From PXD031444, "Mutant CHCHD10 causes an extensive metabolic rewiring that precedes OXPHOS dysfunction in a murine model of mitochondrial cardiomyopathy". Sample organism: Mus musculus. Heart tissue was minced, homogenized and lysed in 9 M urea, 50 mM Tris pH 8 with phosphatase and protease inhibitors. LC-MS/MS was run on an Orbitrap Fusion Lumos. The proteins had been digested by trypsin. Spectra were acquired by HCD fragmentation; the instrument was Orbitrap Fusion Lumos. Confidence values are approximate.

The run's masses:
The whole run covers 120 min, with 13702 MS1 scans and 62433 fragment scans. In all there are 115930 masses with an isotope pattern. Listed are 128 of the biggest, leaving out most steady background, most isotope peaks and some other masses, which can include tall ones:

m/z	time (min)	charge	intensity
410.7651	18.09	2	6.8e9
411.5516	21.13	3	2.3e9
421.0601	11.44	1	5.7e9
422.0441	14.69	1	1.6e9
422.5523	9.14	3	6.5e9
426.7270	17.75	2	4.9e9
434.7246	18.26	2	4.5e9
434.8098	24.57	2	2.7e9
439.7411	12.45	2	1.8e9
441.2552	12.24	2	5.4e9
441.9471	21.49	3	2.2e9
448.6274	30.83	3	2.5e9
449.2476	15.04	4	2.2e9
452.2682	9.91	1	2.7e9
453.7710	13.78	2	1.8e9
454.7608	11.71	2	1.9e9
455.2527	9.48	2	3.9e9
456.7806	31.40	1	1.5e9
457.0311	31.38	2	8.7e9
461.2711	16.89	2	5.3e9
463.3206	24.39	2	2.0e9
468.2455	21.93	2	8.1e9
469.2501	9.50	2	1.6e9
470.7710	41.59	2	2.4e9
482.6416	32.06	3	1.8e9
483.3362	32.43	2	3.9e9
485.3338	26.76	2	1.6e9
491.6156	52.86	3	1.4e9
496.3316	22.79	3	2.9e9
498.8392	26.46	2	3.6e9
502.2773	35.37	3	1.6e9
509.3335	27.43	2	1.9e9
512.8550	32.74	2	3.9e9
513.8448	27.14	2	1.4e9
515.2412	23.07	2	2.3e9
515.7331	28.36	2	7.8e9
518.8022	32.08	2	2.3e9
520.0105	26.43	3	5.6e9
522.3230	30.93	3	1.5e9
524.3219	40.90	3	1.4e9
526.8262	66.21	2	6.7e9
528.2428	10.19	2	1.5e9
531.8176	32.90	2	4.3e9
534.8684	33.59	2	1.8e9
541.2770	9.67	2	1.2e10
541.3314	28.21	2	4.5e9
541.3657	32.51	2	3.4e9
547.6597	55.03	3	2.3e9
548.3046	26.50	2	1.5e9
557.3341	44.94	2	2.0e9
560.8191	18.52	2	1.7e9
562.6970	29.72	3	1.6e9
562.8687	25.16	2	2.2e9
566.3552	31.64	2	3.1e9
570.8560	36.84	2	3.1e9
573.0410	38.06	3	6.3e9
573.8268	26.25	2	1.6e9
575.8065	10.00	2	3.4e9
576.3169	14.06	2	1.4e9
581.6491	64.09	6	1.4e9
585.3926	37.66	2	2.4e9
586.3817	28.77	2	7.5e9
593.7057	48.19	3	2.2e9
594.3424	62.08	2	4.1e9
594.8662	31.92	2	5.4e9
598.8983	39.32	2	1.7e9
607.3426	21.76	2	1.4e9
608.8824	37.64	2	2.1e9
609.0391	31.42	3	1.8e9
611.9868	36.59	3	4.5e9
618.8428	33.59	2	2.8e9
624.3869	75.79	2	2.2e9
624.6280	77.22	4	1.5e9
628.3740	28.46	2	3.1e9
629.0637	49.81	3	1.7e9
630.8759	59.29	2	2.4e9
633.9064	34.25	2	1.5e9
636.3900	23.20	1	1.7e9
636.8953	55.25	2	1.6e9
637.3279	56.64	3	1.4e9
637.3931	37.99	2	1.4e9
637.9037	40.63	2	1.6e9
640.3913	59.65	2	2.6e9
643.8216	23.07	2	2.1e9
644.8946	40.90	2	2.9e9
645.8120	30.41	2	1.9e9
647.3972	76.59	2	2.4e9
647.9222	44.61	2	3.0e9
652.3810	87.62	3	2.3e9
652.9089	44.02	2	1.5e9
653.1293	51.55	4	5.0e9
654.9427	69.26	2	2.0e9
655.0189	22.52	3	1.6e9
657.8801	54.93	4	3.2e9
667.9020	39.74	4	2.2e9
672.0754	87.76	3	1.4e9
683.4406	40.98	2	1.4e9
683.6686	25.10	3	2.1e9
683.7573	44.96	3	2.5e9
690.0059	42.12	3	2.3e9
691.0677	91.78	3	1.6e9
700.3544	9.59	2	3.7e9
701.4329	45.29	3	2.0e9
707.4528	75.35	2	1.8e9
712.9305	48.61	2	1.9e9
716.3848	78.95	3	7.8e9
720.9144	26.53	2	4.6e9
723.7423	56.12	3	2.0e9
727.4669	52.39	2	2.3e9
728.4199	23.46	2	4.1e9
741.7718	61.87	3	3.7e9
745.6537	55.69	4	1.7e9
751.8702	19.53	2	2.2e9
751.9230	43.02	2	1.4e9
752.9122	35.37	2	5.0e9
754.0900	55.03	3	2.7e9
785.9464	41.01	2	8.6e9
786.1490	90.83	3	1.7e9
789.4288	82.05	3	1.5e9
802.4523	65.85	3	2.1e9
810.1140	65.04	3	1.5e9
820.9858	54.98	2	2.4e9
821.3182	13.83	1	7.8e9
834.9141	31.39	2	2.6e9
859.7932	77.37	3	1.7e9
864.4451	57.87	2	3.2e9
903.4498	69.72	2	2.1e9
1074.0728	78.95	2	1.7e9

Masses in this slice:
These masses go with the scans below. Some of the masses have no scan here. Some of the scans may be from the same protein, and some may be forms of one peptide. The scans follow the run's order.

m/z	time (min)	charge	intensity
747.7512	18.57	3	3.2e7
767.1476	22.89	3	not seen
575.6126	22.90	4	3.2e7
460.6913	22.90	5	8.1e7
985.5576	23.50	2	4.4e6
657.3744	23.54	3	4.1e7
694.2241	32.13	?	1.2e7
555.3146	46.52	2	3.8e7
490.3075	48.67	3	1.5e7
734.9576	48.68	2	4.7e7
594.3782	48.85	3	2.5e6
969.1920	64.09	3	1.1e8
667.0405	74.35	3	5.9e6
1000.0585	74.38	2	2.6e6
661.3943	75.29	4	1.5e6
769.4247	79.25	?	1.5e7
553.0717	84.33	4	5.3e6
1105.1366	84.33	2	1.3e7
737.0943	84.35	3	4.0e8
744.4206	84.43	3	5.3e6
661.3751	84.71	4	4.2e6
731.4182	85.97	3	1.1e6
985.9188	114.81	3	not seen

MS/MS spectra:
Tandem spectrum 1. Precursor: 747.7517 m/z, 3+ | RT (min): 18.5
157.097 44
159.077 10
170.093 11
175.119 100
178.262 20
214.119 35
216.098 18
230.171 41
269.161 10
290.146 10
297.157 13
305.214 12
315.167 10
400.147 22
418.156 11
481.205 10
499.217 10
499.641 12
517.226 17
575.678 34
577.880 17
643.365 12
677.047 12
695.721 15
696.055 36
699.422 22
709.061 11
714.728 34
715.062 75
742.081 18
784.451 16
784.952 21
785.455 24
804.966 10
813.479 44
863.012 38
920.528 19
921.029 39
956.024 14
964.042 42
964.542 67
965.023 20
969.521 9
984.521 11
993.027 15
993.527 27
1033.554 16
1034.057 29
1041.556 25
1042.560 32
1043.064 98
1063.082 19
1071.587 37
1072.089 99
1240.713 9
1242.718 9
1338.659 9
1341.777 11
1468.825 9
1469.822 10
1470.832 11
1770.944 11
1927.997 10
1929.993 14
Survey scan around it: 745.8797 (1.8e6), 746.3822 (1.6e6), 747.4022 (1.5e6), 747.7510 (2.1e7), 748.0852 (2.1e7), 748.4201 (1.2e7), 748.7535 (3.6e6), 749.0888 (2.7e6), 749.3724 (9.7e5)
Fragment annotation: 175.119 = y1 +R; 290.146 = y2 +D; 577.880 = y4++ +K(+304.21)K(+304.21); 699.422 = y6++ +NE; 813.479 = y8++ +EV; 863.012 = y9++ +V; 920.528 = y10++ +D; 964.042 = y11++ +S; 695.721 = y13+++ +GT; 1071.587 = y14++ +G; 714.728 = y14+++; 157.097 = b2 +VG; 214.119 = b3 +G; 315.167 = b4 +T; 517.226 = b6 +SD; 1034.057 = b14++; 804.966 = y8-NH3++; 1063.082 = y14-NH3++; 297.157 = b4-H2O; 499.217 = b6-H2O; 742.081 = precursor-NH3+++; 159.077 = int. GT; 216.098 = int. GGT; 305.214 = tag ion; 696.055 = y13+++ isotope; 715.062 = y14+++ isotope; 921.029 = y10++ isotope; 964.542 = y11++ isotope
Proposed peptide: VGGTSDVEVNEK(+304.21)K(+304.21)DR
Conf.: very high
Source protein: 60 kDa heat shock protein, mitochondrial (Hspd1, P63038)

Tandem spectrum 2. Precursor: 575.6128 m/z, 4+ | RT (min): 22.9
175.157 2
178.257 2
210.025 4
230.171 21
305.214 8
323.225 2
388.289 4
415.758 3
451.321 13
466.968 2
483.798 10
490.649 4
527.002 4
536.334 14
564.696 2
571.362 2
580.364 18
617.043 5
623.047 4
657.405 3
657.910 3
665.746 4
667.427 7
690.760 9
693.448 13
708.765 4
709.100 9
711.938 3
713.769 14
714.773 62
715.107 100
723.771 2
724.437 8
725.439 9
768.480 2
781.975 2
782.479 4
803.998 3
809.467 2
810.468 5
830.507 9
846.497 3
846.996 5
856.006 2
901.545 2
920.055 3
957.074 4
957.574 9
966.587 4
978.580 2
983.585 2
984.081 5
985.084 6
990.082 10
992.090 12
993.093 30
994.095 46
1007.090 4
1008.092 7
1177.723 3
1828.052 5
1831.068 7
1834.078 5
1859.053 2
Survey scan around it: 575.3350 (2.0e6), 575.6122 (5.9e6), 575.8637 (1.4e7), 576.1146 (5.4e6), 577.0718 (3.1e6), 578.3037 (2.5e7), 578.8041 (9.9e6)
Fragment annotation: 451.321 = y1 +K(+304.21); 580.364 = y2 +E; 693.448 = y3 +I; 830.507 = y4 +H; 415.758 = y4++; 901.545 = y5 +A; 667.427 = y6++ +K(+304.21); 966.587 = b4; 483.798 = b4++; 466.968 = b5+++ +K(+304.21); 490.649 = b6+++ +A; 803.998 = b7++ +H; 536.334 = b7+++; 617.043 = b9+++ +IE; 305.214 = tag ion
Proposed peptide: (+304.21)-GK(+304.21)GDK(+304.21)AHIEK(+304.21)
Conf.: very high
Source protein: 60 kDa heat shock protein, mitochondrial (Hspd1, P63038)

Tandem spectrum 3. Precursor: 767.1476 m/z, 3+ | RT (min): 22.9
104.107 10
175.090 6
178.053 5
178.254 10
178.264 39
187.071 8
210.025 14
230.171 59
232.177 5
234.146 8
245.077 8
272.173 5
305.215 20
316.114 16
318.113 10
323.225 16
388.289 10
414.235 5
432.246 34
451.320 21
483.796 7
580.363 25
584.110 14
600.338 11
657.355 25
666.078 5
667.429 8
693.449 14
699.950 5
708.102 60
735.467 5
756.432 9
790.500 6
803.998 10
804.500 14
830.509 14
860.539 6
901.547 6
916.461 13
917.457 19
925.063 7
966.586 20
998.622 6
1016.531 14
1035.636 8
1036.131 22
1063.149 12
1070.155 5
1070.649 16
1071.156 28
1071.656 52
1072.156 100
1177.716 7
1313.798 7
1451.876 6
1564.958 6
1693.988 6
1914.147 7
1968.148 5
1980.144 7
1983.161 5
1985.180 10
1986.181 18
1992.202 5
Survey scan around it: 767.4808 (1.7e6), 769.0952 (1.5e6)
Same neutral mass as scan 2, in a different charge state and at about the same time. Recurring here: that scan's b4++, b7++, y1, y2, y3, y4, y5 and y6++.
Fragment annotation: 451.320 = y1 +K(+304.21); 580.363 = y2 +E; 693.449 = y3 +I; 830.509 = y4 +H; 901.547 = y5 +A; 667.429 = y6++ +K(+304.21); 966.586 = b4; 483.796 = b4++; 699.950 = b5++ +K(+304.21); 735.467 = b6++ +A; 803.998 = b7++ +H; 860.539 = b8++ +I; 925.063 = b9++ +E; 305.215 = tag ion; 804.500 = b7++ isotope
Proposed peptide: (+304.21)-GK(+304.21)GDK(+304.21)AHIEK(+304.21)
Conf.: very high
Source protein: 60 kDa heat shock protein, mitochondrial (Hspd1, P63038)

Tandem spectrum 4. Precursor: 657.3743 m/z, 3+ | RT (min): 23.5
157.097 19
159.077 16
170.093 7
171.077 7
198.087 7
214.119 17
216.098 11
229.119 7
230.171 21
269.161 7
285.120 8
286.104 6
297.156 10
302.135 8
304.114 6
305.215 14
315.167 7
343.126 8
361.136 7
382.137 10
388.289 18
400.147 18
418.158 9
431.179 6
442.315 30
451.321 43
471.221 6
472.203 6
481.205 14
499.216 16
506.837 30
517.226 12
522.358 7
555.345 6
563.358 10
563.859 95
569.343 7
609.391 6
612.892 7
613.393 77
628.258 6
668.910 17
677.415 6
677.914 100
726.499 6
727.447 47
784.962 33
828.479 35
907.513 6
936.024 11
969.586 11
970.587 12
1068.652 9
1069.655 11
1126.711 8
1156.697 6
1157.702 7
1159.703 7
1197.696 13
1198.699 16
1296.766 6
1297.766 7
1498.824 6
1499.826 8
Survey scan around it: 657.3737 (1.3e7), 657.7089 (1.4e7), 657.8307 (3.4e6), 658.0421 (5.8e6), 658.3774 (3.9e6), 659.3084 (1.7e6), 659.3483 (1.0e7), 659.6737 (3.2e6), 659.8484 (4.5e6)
Compared with scan 1, this peptide measures about 271.13 Da lighter. Recurring here: that scan's b2, b3, b4 and b6. Shifted by that mass, divided by the ion's charge: that scan's y4++ to 442.315 (y2++ here), y6++ to 563.859 (y4++ here), y8++ to 677.914 (y6++ here), y9++ to 727.447 (y7++ here), y10++ to 784.962 (y8++ here).
Fragment annotation: 451.321 = y1 +K(+304.21); 442.315 = y2++ +K(+304.21); 506.837 = y3++ +E; 1126.711 = y4 +N; 563.859 = y4++; 613.393 = y5++ +V; 677.914 = y6++ +E; 727.447 = y7++ +V; 784.962 = y8++ +D; 828.479 = y9++ +S; 907.513 = y11++ +GT; 936.024 = y12++ +G; 157.097 = b2 +VG; 214.119 = b3 +G; 315.167 = b4 +T; 517.226 = b6 +SD; 555.345 = y4-NH3++; 668.910 = y6-H2O++; 297.156 = b4-H2O; 499.216 = b6-H2O; 159.077 = int. GT; 198.087 = int. GGT-H2O; 216.098 = int. GGT; 229.119 = int. VE; 286.104 = int. TSD-H2O; 302.135 = int. SDV; 304.114 = int. TSD; 361.136 = int. GTSD; 431.179 = int. SDVE; 472.203 = int. EVNE; 305.215 = tag ion
Proposed peptide: VGGTSDVEVNEK(+304.21)K(+304.21)
Conf.: very high
Source protein: 60 kDa heat shock protein, mitochondrial (Hspd1, P63038)

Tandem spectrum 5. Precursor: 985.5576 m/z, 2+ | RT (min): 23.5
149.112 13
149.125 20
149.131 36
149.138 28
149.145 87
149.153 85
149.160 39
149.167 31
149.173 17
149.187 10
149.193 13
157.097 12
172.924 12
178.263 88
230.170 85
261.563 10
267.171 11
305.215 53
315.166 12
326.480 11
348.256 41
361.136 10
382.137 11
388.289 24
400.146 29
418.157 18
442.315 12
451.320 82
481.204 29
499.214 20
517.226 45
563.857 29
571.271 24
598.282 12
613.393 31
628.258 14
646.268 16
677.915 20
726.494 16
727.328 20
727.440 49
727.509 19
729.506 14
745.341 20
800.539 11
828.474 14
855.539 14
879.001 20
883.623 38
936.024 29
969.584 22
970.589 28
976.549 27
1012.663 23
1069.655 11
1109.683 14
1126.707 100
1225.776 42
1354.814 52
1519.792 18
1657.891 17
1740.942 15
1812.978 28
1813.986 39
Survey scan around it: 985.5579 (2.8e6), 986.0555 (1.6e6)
The same neutral mass as scan 4, in a different charge state and at about the same time. Recurring here: that scan's b4, b6, y1, y4, y6++, y7++, y9++ and y12++.
Fragment annotation: 451.320 = y1 +K(+304.21); 883.623 = y2 +K(+304.21); 1012.663 = y3 +E; 1126.707 = y4 +N; 1225.776 = y5 +V; 1354.814 = y6 +E; 677.915 = y6++; 727.440 = y7++ +V; 828.474 = y9++ +SD; 879.001 = y10++ +T; 936.024 = y12++ +GG; 157.097 = b2 +VG; 315.166 = b4 +GT; 517.226 = b6 +SD; 745.341 = b8 +VE; 1519.792 = b12; 1109.683 = y4-NH3; 499.214 = b6-H2O; 598.282 = b7-H2O; 727.328 = b8-H2O; 976.549 = precursor-H2O++; 361.136 = int. GTSD; 305.215 = tag ion
Proposed peptide: VGGTSDVEVNEK(+304.21)K(+304.21)
Conf.: very high
Source protein: 60 kDa heat shock protein, mitochondrial (Hspd1, P63038)

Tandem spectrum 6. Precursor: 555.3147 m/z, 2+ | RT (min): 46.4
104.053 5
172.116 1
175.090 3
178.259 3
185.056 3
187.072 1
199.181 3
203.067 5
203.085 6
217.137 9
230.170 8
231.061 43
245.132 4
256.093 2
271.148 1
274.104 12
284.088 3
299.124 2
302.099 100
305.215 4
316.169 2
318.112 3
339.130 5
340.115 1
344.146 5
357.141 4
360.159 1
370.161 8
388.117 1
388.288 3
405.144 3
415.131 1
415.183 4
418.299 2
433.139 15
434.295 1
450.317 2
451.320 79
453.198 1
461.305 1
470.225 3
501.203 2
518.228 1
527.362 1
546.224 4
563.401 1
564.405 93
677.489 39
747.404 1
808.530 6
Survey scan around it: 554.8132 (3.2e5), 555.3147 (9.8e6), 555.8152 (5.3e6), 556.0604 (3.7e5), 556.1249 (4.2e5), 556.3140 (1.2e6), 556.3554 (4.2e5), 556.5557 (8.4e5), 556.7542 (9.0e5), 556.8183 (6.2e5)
Fragment annotation: 451.320 = y1 +K(+304.21); 564.405 = y2 +L; 677.489 = y3 +L; 808.530 = y4 +M; 231.061 = b2 +DD; 302.099 = b3 +A; 433.139 = b4 +M; 546.224 = b5 +L; 434.295 = y1-NH3; 284.088 = b3-H2O; 415.131 = b4-H2O; 203.067 = a2; 274.104 = a3; 405.144 = a4; 518.228 = a5; 175.090 = int. AM-CO; 187.072 = int. DA; 203.085 = int. AM; 217.137 = int. ML-CO; 245.132 = int. ML; 316.169 = int. AML; 318.112 = int. DAM; 104.053 = immonium M; 305.215 = tag ion
Proposed peptide: DDAMLLK(+304.21)
Conf.: high
Source protein: 60 kDa heat shock protein, mitochondrial (Hspd1, P63038) (or a close relative)

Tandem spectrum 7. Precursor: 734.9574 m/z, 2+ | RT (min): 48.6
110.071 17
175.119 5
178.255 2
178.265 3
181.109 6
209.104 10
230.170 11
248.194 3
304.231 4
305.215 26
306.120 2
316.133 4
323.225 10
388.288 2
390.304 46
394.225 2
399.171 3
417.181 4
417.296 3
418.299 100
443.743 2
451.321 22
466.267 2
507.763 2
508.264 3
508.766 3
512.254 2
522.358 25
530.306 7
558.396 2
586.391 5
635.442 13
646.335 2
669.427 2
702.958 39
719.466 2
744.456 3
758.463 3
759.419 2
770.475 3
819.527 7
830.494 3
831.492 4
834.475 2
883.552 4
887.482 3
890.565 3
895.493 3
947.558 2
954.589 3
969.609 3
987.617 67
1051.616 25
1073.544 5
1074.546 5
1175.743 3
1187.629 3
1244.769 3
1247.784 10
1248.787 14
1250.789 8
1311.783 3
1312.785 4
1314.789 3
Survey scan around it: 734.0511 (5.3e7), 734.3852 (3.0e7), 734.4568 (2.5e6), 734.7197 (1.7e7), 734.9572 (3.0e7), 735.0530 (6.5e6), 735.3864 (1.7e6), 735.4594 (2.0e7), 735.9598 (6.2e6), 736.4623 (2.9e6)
Fragment annotation: 451.321 = y1 +K(+304.21); 522.358 = y2 +A; 635.442 = y3 +I; 1051.616 = y7; 418.299 = b1 +(+304.21)-I; 586.391 = b3 +PA; 834.475 = b5 +M(+15.99)T; 947.558 = b6 +I; 719.466 = y4-NH3; 819.527 = y5-CH4SO; 890.565 = y6-CH4SO; 987.617 = y7-CH4SO; 669.427 = b4-CH4SO; 770.475 = b5-CH4SO; 954.589 = b7-CH4SO; 390.304 = a1; 558.396 = a3; 702.958 = precursor-CH4SO++; 316.133 = int. PAM(+15.99); 417.181 = int. PAM(+15.99)T; 305.215 = tag ion
Proposed peptide: (+304.21)-IPAM(+15.99)TIAK(+304.21)
Conf.: very high
Source protein: 60 kDa heat shock protein, mitochondrial (Hspd1, P63038)

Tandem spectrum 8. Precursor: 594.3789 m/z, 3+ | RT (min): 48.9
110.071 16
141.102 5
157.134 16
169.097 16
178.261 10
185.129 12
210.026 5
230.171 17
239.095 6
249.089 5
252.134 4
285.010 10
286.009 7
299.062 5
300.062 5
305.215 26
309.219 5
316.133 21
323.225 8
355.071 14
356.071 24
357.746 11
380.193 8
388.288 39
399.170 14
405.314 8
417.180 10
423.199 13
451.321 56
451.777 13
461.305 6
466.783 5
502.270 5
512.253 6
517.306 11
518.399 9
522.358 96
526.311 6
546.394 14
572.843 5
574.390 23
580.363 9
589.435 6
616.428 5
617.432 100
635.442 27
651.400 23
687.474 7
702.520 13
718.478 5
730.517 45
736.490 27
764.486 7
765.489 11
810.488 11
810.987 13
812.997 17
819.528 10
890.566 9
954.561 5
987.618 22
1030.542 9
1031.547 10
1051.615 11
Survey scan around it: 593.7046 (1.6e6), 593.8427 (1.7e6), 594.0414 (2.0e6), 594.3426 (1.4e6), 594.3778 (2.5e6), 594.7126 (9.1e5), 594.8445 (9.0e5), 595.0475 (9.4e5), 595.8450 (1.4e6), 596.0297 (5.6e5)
Against scan 7, the neutral mass is about 312.21 Da heavier. The peaks in common include scan 7's y1, y2, y3 and y7. Shifted by that mass: scan 7's b1 to 730.517 (b4 here).
Fragment annotation: 451.321 = y1 +K(+304.21); 522.358 = y2 +A; 635.442 = y3 +I; 736.490 = y4 +T; 954.561 = y6 +AM(+15.99); 1051.615 = y7 +P; 526.311 = y7++; 185.129 = b2 +AL; 617.432 = b3 +K(+304.21); 309.219 = b3++; 730.517 = b4 +I; 718.478 = y4-H2O; 819.528 = y5-CH4SO; 890.566 = y6-CH4SO; 987.618 = y7-CH4SO; 517.306 = y7-H2O++; 157.134 = a2; 589.435 = a3; 702.520 = a4; 141.102 = int. PA-CO; 169.097 = int. PA; 249.089 = int. M(+15.99)T; 316.133 = int. PAM(+15.99); 417.180 = int. PAM(+15.99)T; 518.399 = int. LK(+304.21)-CO; 546.394 = int. LK(+304.21); 305.215 = tag ion
Proposed peptide: ALK(+304.21)IPAM(+15.99)TIAK(+304.21)
Conf.: high
Source protein: 60 kDa heat shock protein, mitochondrial (Hspd1, P63038)

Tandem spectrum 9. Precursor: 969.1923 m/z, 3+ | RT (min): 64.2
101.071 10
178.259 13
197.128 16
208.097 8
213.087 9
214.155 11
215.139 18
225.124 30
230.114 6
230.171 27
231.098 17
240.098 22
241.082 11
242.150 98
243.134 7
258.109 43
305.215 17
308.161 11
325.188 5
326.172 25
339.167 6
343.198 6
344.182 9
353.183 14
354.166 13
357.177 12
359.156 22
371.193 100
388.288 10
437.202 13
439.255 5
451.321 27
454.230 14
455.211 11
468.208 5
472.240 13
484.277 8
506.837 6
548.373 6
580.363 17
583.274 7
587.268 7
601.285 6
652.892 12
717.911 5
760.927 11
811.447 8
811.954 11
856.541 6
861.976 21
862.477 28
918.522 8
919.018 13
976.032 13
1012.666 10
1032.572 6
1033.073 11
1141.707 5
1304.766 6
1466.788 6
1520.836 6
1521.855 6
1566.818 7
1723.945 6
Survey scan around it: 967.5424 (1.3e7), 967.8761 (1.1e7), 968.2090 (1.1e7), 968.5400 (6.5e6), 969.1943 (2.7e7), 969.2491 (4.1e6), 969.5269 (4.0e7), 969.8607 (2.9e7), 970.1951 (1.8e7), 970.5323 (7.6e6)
Fragment annotation: 451.321 = y1 +K(+304.21); 580.363 = y2 +E; 1012.666 = y3 +K(+304.21); 506.837 = y3++; 1141.707 = y4 +E; 1304.766 = y5 +Y; 652.892 = y5++; 1520.836 = y7 +SE; 760.927 = y7++; 811.447 = y8++ +T; 861.976 = y9++ +T; 918.522 = y10++ +I; 976.032 = y11++ +D; 1032.572 = y12++ +L; 242.150 = b2 +IQ; 371.193 = b3 +E; 484.277 = b4 +I; 225.124 = b2-NH3; 353.183 = b3-H2O; 354.166 = b3-NH3; 214.155 = a2; 343.198 = a3; 197.128 = int. IT-H2O; 213.087 = int. TE-H2O; 215.139 = int. IT; 230.114 = int. QE-CO; 231.098 = int. TE; 240.098 = int. QE-H2O; 243.134 = int. EI; 258.109 = int. QE; 326.172 = int. EIT-H2O; 344.182 = int. EIT; 357.177 = int. QLD; 359.156 = int. TEQ; 472.240 = int. QEIT; 101.071 = immonium Q; 305.215 = tag ion; 811.954 = y8++ isotope; 862.477 = y9++ isotope; 919.018 = y10++ isotope; 1033.073 = y12++ isotope
Proposed peptide: IQEITEQLDITTSEYEK(+304.21)EK(+304.21)
Conf.: very high
Source protein: 60 kDa heat shock protein, mitochondrial (Hspd1, P63038)

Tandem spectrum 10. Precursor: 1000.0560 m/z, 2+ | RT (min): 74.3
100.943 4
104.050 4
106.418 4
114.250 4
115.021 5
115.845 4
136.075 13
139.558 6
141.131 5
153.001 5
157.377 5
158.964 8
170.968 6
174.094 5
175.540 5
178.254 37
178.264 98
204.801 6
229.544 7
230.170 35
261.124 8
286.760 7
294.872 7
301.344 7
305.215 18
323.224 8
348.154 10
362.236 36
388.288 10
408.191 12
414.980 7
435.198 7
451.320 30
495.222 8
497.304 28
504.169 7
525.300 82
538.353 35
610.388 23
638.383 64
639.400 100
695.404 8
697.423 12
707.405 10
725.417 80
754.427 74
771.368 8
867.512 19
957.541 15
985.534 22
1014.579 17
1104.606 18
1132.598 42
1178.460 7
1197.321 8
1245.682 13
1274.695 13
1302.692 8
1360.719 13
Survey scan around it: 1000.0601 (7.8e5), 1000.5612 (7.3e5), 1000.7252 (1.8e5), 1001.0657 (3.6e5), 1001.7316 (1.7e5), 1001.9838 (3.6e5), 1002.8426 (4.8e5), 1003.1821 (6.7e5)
Fragment annotation: 451.320 = y1 +K(+304.21); 538.353 = y2 +S; 639.400 = y3 +T; 754.427 = y4 +N(+0.98); 867.512 = y5 +I; 1014.579 = y6 +F; 1274.695 = y8 +PY; 362.236 = b1 +(+304.21)-G; 525.300 = b2 +Y; 638.383 = b3 +I; 725.417 = b4 +S; 985.534 = b6 +PY; 1132.598 = b7 +F; 1245.682 = b8 +I; 1360.719 = b9 +N(+0.98); 707.405 = b4-H2O; 497.304 = a2; 610.388 = a3; 697.423 = a4; 957.541 = a6; 1104.606 = a7; 261.124 = int. PY; 348.154 = int. SPY; 408.191 = int. PYF; 495.222 = int. SPYF; 136.075 = immonium Y; 305.215 = tag ion
Proposed peptide: (+304.21)-GYISPYFIN(+0.98)TSK(+304.21)
Conf.: very high
Source protein: 60 kDa heat shock protein, mitochondrial (Hspd1, P63038)

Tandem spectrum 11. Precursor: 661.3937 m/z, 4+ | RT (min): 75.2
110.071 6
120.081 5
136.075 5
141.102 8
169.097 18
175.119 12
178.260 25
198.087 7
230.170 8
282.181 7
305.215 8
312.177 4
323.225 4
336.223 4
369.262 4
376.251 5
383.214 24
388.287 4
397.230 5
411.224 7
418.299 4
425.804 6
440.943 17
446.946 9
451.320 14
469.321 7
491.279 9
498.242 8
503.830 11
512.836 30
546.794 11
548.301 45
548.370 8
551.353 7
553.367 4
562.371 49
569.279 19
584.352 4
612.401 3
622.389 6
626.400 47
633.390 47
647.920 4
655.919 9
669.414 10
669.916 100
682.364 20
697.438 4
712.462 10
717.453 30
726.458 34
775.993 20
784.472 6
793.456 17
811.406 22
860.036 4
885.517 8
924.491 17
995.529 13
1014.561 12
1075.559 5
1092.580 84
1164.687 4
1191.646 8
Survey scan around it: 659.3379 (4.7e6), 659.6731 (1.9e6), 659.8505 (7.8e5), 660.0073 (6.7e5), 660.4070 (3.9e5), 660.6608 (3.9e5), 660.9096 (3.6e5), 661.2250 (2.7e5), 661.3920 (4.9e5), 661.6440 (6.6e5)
Fragment annotation: 175.119 = y1 +R; 312.177 = y2 +H; 383.214 = y3 +A; 498.242 = y4 +N(+0.98); 569.279 = y5 +A; 682.364 = y6 +I; 811.406 = y7 +E; 924.491 = y8 +L; 995.529 = y9 +A; 1092.580 = y10 +P; 546.794 = y10++; 1191.646 = y11 +V; 369.262 = b1++ +(+304.21)-K(+304.21); 425.804 = b2++ +I; 469.321 = b3++ +S; 512.836 = b4++ +S; 562.371 = b5++ +V; 626.400 = b6++ +Q; 669.916 = b7++ +S; 726.458 = b8++ +I; 775.993 = b9++ +V; 860.036 = b11++ +PA; 1075.559 = y10-NH3; 503.830 = b4-H2O++; 553.367 = b5-H2O++; 717.453 = b8-H2O++; 141.102 = int. PA-CO; 169.097 = int. PA; 282.181 = int. PAL; 411.224 = int. PALE; 110.071 = immonium H; 305.215 = tag ion
Proposed peptide: (+304.21)-K(+304.21)ISSVQSIVPALEIAN(+0.98)AHR
Conf.: very high
Source protein: 60 kDa heat shock protein, mitochondrial (Hspd1, P63038)

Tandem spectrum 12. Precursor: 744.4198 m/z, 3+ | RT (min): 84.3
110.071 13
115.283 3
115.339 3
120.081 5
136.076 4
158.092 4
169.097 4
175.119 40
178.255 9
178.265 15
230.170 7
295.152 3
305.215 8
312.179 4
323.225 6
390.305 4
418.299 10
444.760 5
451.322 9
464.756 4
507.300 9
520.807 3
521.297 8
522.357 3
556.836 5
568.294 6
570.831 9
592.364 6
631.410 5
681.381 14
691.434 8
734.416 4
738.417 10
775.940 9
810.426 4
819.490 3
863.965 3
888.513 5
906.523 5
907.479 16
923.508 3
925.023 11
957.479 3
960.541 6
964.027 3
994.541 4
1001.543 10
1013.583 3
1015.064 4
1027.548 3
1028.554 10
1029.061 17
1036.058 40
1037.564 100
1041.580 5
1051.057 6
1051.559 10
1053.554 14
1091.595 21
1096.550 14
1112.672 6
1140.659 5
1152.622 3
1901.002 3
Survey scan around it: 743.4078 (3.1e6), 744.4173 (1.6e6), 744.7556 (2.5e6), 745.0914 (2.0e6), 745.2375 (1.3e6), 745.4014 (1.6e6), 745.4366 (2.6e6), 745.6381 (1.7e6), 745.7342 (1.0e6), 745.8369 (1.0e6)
Fragment annotation: no ion series assigned
Proposed peptide: unidentified

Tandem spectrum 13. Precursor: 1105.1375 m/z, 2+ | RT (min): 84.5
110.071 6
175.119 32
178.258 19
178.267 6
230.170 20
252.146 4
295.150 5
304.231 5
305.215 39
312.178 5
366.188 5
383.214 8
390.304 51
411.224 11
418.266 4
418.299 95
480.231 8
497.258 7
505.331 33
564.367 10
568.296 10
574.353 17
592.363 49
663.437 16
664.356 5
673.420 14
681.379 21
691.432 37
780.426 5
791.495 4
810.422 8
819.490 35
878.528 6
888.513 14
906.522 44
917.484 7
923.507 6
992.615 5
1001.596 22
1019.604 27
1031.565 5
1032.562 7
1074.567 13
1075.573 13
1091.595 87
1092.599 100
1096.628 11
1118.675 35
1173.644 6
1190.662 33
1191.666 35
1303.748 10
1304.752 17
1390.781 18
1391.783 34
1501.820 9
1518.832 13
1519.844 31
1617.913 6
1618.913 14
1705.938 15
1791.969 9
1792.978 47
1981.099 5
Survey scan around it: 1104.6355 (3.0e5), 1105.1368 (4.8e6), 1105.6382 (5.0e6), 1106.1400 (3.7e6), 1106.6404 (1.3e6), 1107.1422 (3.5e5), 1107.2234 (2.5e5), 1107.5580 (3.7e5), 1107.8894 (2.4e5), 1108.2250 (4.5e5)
Against scan 11, the neutral mass is about 433.29 Da lighter. Recurring here: scan 11's y1, y2 and y3.
Fragment annotation: 175.119 = y1 +R; 312.178 = y2 +H; 383.214 = y3 +A; 497.258 = y4 +N; 568.296 = y5 +A; 681.379 = y6 +I; 810.422 = y7 +E; 923.507 = y8 +L; 1091.595 = y10 +PA; 1190.662 = y11 +V; 1303.748 = y12 +I; 1390.781 = y13 +S; 1518.832 = y14 +Q; 1617.913 = y15 +V; 1791.969 = y17 +SS; 418.299 = b1 +(+304.21)-I; 505.331 = b2 +S; 592.363 = b3 +S; 691.432 = b4 +V; 819.490 = b5 +Q; 906.522 = b6 +S; 1019.604 = b7 +I; 1118.675 = b8 +V; 295.150 = y2-NH3; 366.188 = y3-NH3; 480.231 = y4-NH3; 664.356 = y6-NH3; 1074.567 = y10-NH3; 1173.644 = y11-NH3; 1501.820 = y14-NH3; 574.353 = b3-H2O; 673.420 = b4-H2O; 888.513 = b6-H2O; 1001.596 = b7-H2O; 390.304 = a1; 564.367 = a3; 663.437 = a4; 791.495 = a5; 878.528 = a6; 1096.628 = precursor-NH3++; 411.224 = int. PALE; 110.071 = immonium H; 305.215 = tag ion; 1075.573 = y10-NH3 isotope; 1092.599 = y10 isotope; 1191.666 = y11 isotope
Proposed peptide: (+304.21)-ISSVQSIVPALEIANAHR
Conf.: very high
Source protein: 60 kDa heat shock protein, mitochondrial (Hspd1, P63038)

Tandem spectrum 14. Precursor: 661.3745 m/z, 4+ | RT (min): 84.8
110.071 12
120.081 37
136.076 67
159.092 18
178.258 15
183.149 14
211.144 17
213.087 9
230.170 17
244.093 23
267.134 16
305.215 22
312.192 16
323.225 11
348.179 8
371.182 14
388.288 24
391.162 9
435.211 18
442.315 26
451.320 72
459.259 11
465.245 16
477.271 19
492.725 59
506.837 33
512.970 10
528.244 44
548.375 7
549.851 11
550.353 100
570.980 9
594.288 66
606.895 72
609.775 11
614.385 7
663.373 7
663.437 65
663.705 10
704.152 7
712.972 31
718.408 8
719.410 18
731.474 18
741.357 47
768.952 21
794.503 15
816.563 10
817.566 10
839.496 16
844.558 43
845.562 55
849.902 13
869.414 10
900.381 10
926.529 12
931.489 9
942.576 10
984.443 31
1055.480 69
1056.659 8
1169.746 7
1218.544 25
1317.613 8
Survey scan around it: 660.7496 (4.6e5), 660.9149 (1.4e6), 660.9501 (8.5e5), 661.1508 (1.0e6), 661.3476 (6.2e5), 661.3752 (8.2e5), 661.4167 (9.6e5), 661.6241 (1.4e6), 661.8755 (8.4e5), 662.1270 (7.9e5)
Fragment annotation: 451.320 = y1 +K(+304.21); 442.315 = y2++ +K(+304.21); 506.837 = y3++ +E; 550.353 = y4++ +S; 606.895 = y5++ +L; 663.437 = y6++ +L; 712.972 = y7++ +V; 794.503 = y8++ +Y; 465.245 = b1 +(+304.21)-C(+57.02); 594.288 = b2 +E; 741.357 = b3 +F; 869.414 = b4 +Q; 984.443 = b5 +D; 1055.480 = b6 +A; 1218.544 = b7 +Y; 1317.613 = b8 +V; 244.093 = int. QD; 391.162 = int. FQD; 120.081 = immonium F; 136.076 = immonium Y; 305.215 = tag ion
Proposed peptide: (+304.21)-C(+57.02)EFQDAYVLLSEK(+304.21)K(+304.21)
Conf.: very high
Source protein: 60 kDa heat shock protein, mitochondrial (Hspd1, P63038)

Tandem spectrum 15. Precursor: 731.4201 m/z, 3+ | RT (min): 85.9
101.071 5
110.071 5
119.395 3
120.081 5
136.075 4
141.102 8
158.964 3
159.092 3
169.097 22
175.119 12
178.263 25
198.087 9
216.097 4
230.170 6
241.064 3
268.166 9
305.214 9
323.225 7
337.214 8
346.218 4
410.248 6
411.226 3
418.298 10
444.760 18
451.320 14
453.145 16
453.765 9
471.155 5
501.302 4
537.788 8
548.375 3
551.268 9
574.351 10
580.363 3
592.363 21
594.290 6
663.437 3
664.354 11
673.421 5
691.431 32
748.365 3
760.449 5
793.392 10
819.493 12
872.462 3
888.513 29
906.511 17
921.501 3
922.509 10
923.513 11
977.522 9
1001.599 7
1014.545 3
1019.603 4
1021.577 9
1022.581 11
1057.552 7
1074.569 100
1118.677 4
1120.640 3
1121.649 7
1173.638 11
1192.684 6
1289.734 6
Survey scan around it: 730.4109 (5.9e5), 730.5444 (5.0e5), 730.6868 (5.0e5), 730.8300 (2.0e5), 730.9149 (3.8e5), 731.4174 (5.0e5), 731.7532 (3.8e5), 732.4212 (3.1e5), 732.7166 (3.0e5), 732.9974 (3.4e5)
Compared with scan 13, the neutral mass is about 17.02 Da lighter. Recurring here: scan 13's b1, b3, b4, b5, b7, b8 and y1. Moved by the same mass: that scan's y5 to 551.268, y6 to 664.354, y7 to 793.392, y10 to 1074.569, y11 to 1173.638.
Fragment annotation: 175.119 = y1 +R; 551.268 = y5; 664.354 = y6 +I; 793.392 = y7 +E; 977.522 = y9 +AL; 1074.569 = y10 +P; 537.788 = y10++; 1173.638 = y11 +V; 418.298 = b1 +(+304.21)-I; 592.363 = b3 +SS; 691.431 = b4 +V; 819.493 = b5 +Q; 1019.603 = b7 +SI; 1118.677 = b8 +V; 1057.552 = y10-NH3; 574.351 = b3-H2O; 673.421 = b4-H2O; 888.513 = b6-H2O; 1001.599 = b7-H2O; 663.437 = a4; 141.102 = int. PA-CO; 169.097 = int. PA; 198.087 = int. QS-H2O; 216.097 = int. QS; 268.166 = int. VPA; 411.226 = int. PALE; 101.071 = immonium Q; 110.071 = immonium H; 305.214 = tag ion
Proposed peptide: (+304.21)-ISSVQSIVPALEIAN(-17.03)AHR
Conf.: moderate
Source protein: 60 kDa heat shock protein, mitochondrial (Hspd1, P63038), if the peptide is right

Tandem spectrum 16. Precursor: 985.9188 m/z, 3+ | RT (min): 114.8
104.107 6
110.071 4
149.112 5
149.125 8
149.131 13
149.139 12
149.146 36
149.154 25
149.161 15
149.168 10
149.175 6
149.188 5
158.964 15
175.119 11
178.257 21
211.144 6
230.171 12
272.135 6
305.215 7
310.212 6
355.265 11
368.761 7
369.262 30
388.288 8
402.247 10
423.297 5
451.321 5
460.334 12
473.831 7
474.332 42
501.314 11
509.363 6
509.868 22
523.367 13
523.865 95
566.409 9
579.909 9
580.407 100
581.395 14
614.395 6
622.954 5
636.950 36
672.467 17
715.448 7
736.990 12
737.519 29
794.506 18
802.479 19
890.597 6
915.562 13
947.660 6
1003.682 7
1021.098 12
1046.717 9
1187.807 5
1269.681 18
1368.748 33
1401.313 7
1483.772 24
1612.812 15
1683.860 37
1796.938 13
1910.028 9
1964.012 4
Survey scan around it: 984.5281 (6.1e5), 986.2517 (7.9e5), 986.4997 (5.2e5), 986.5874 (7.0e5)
Fragment annotation: 175.119 = y1 +R; 402.247 = y3 +LN; 501.314 = y4 +V; 614.395 = y5 +L; 715.448 = y6 +T; 802.479 = y7 +S; 915.562 = y8 +L; 1269.681 = y12; 1368.748 = y13 +V; 1483.772 = y14 +D; 1612.812 = y15 +E; 1683.860 = y16 +A; 1796.938 = y17 +I; 1910.028 = y18 +I; 737.519 = b1 +(+304.21)-K(+304.21); 369.262 = b1++; 947.660 = b3 +PL; 474.332 = b3++; 1046.717 = b4 +V; 523.865 = b4++; 580.407 = b5++ +I; 636.950 = b6++ +I; 672.467 = b7++ +A; 736.990 = b8++ +E; 794.506 = b9++ +D; 1021.098 = b14++; 272.135 = y2-NH3; 211.144 = int. PL; 310.212 = int. PLV; 423.297 = int. PLVI; 305.215 = tag ion
Proposed peptide: (+304.21)-K(+304.21)PLVIIAEDVD(-18.01)GEALSTLVLNR
Conf.: low
Close rivals: (+304.21)-K(+304.21)PLVIIAEDVDGE(-18.01)ALSTLVLNR, low
Source protein: 60 kDa heat shock protein, mitochondrial (Hspd1, P63038)

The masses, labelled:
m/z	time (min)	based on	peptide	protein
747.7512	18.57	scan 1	VGGTSDVEVNEK(+304.21)K(+304.21)DR	Hspd1
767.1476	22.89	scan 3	(+304.21)-GK(+304.21)GDK(+304.21)AHIEK(+304.21)	Hspd1
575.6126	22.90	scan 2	(+304.21)-GK(+304.21)GDK(+304.21)AHIEK(+304.21)	Hspd1
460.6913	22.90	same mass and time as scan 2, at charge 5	(+304.21)-GK(+304.21)GDK(+304.21)AHIEK(+304.21)	Hspd1
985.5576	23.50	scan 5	VGGTSDVEVNEK(+304.21)K(+304.21)	Hspd1
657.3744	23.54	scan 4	VGGTSDVEVNEK(+304.21)K(+304.21)	Hspd1
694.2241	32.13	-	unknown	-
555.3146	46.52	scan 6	DDAMLLK(+304.21)	Hspd1 (or a close relative)
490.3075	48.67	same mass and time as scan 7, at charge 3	(+304.21)-IPAM(+15.99)TIAK(+304.21)	Hspd1
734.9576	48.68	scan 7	(+304.21)-IPAM(+15.99)TIAK(+304.21)	Hspd1
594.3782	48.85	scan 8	ALK(+304.21)IPAM(+15.99)TIAK(+304.21)	Hspd1
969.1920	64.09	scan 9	IQEITEQLDITTSEYEK(+304.21)EK(+304.21)	Hspd1
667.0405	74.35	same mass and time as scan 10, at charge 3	(+304.21)-GYISPYFIN(+0.98)TSK(+304.21)	Hspd1
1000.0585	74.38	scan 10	(+304.21)-GYISPYFIN(+0.98)TSK(+304.21)	Hspd1
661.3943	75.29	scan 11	(+304.21)-K(+304.21)ISSVQSIVPALEIAN(+0.98)AHR	Hspd1
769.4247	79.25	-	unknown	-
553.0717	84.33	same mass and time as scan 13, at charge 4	(+304.21)-ISSVQSIVPALEIANAHR	Hspd1
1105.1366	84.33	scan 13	(+304.21)-ISSVQSIVPALEIANAHR	Hspd1
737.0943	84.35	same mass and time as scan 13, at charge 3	(+304.21)-ISSVQSIVPALEIANAHR	Hspd1
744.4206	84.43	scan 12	unknown	-
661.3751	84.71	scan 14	(+304.21)-C(+57.02)EFQDAYVLLSEK(+304.21)K(+304.21)	Hspd1
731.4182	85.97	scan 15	(+304.21)-ISSVQSIVPALEIAN(-17.03)AHR (uncertain)	Hspd1, if the peptide is right
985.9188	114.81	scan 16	(+304.21)-K(+304.21)PLVIIAEDVD(-18.01)GEALSTLVLNR (site uncertain)	Hspd1

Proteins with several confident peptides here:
- Scans 1, 2, 3, 4, 5, 6, 7, 8, 9, 10, 11, 13, 14 and 16: 12 peptides of 60 kDa heat shock protein, mitochondrial (Hspd1, P63038). These scans cover residues 222-233, 237-290, 353-369, 371-389, 406-420 and 471-481 of its 573 residues. 1 of the peptides could also come from a close relative. Scan 15 may belong here too.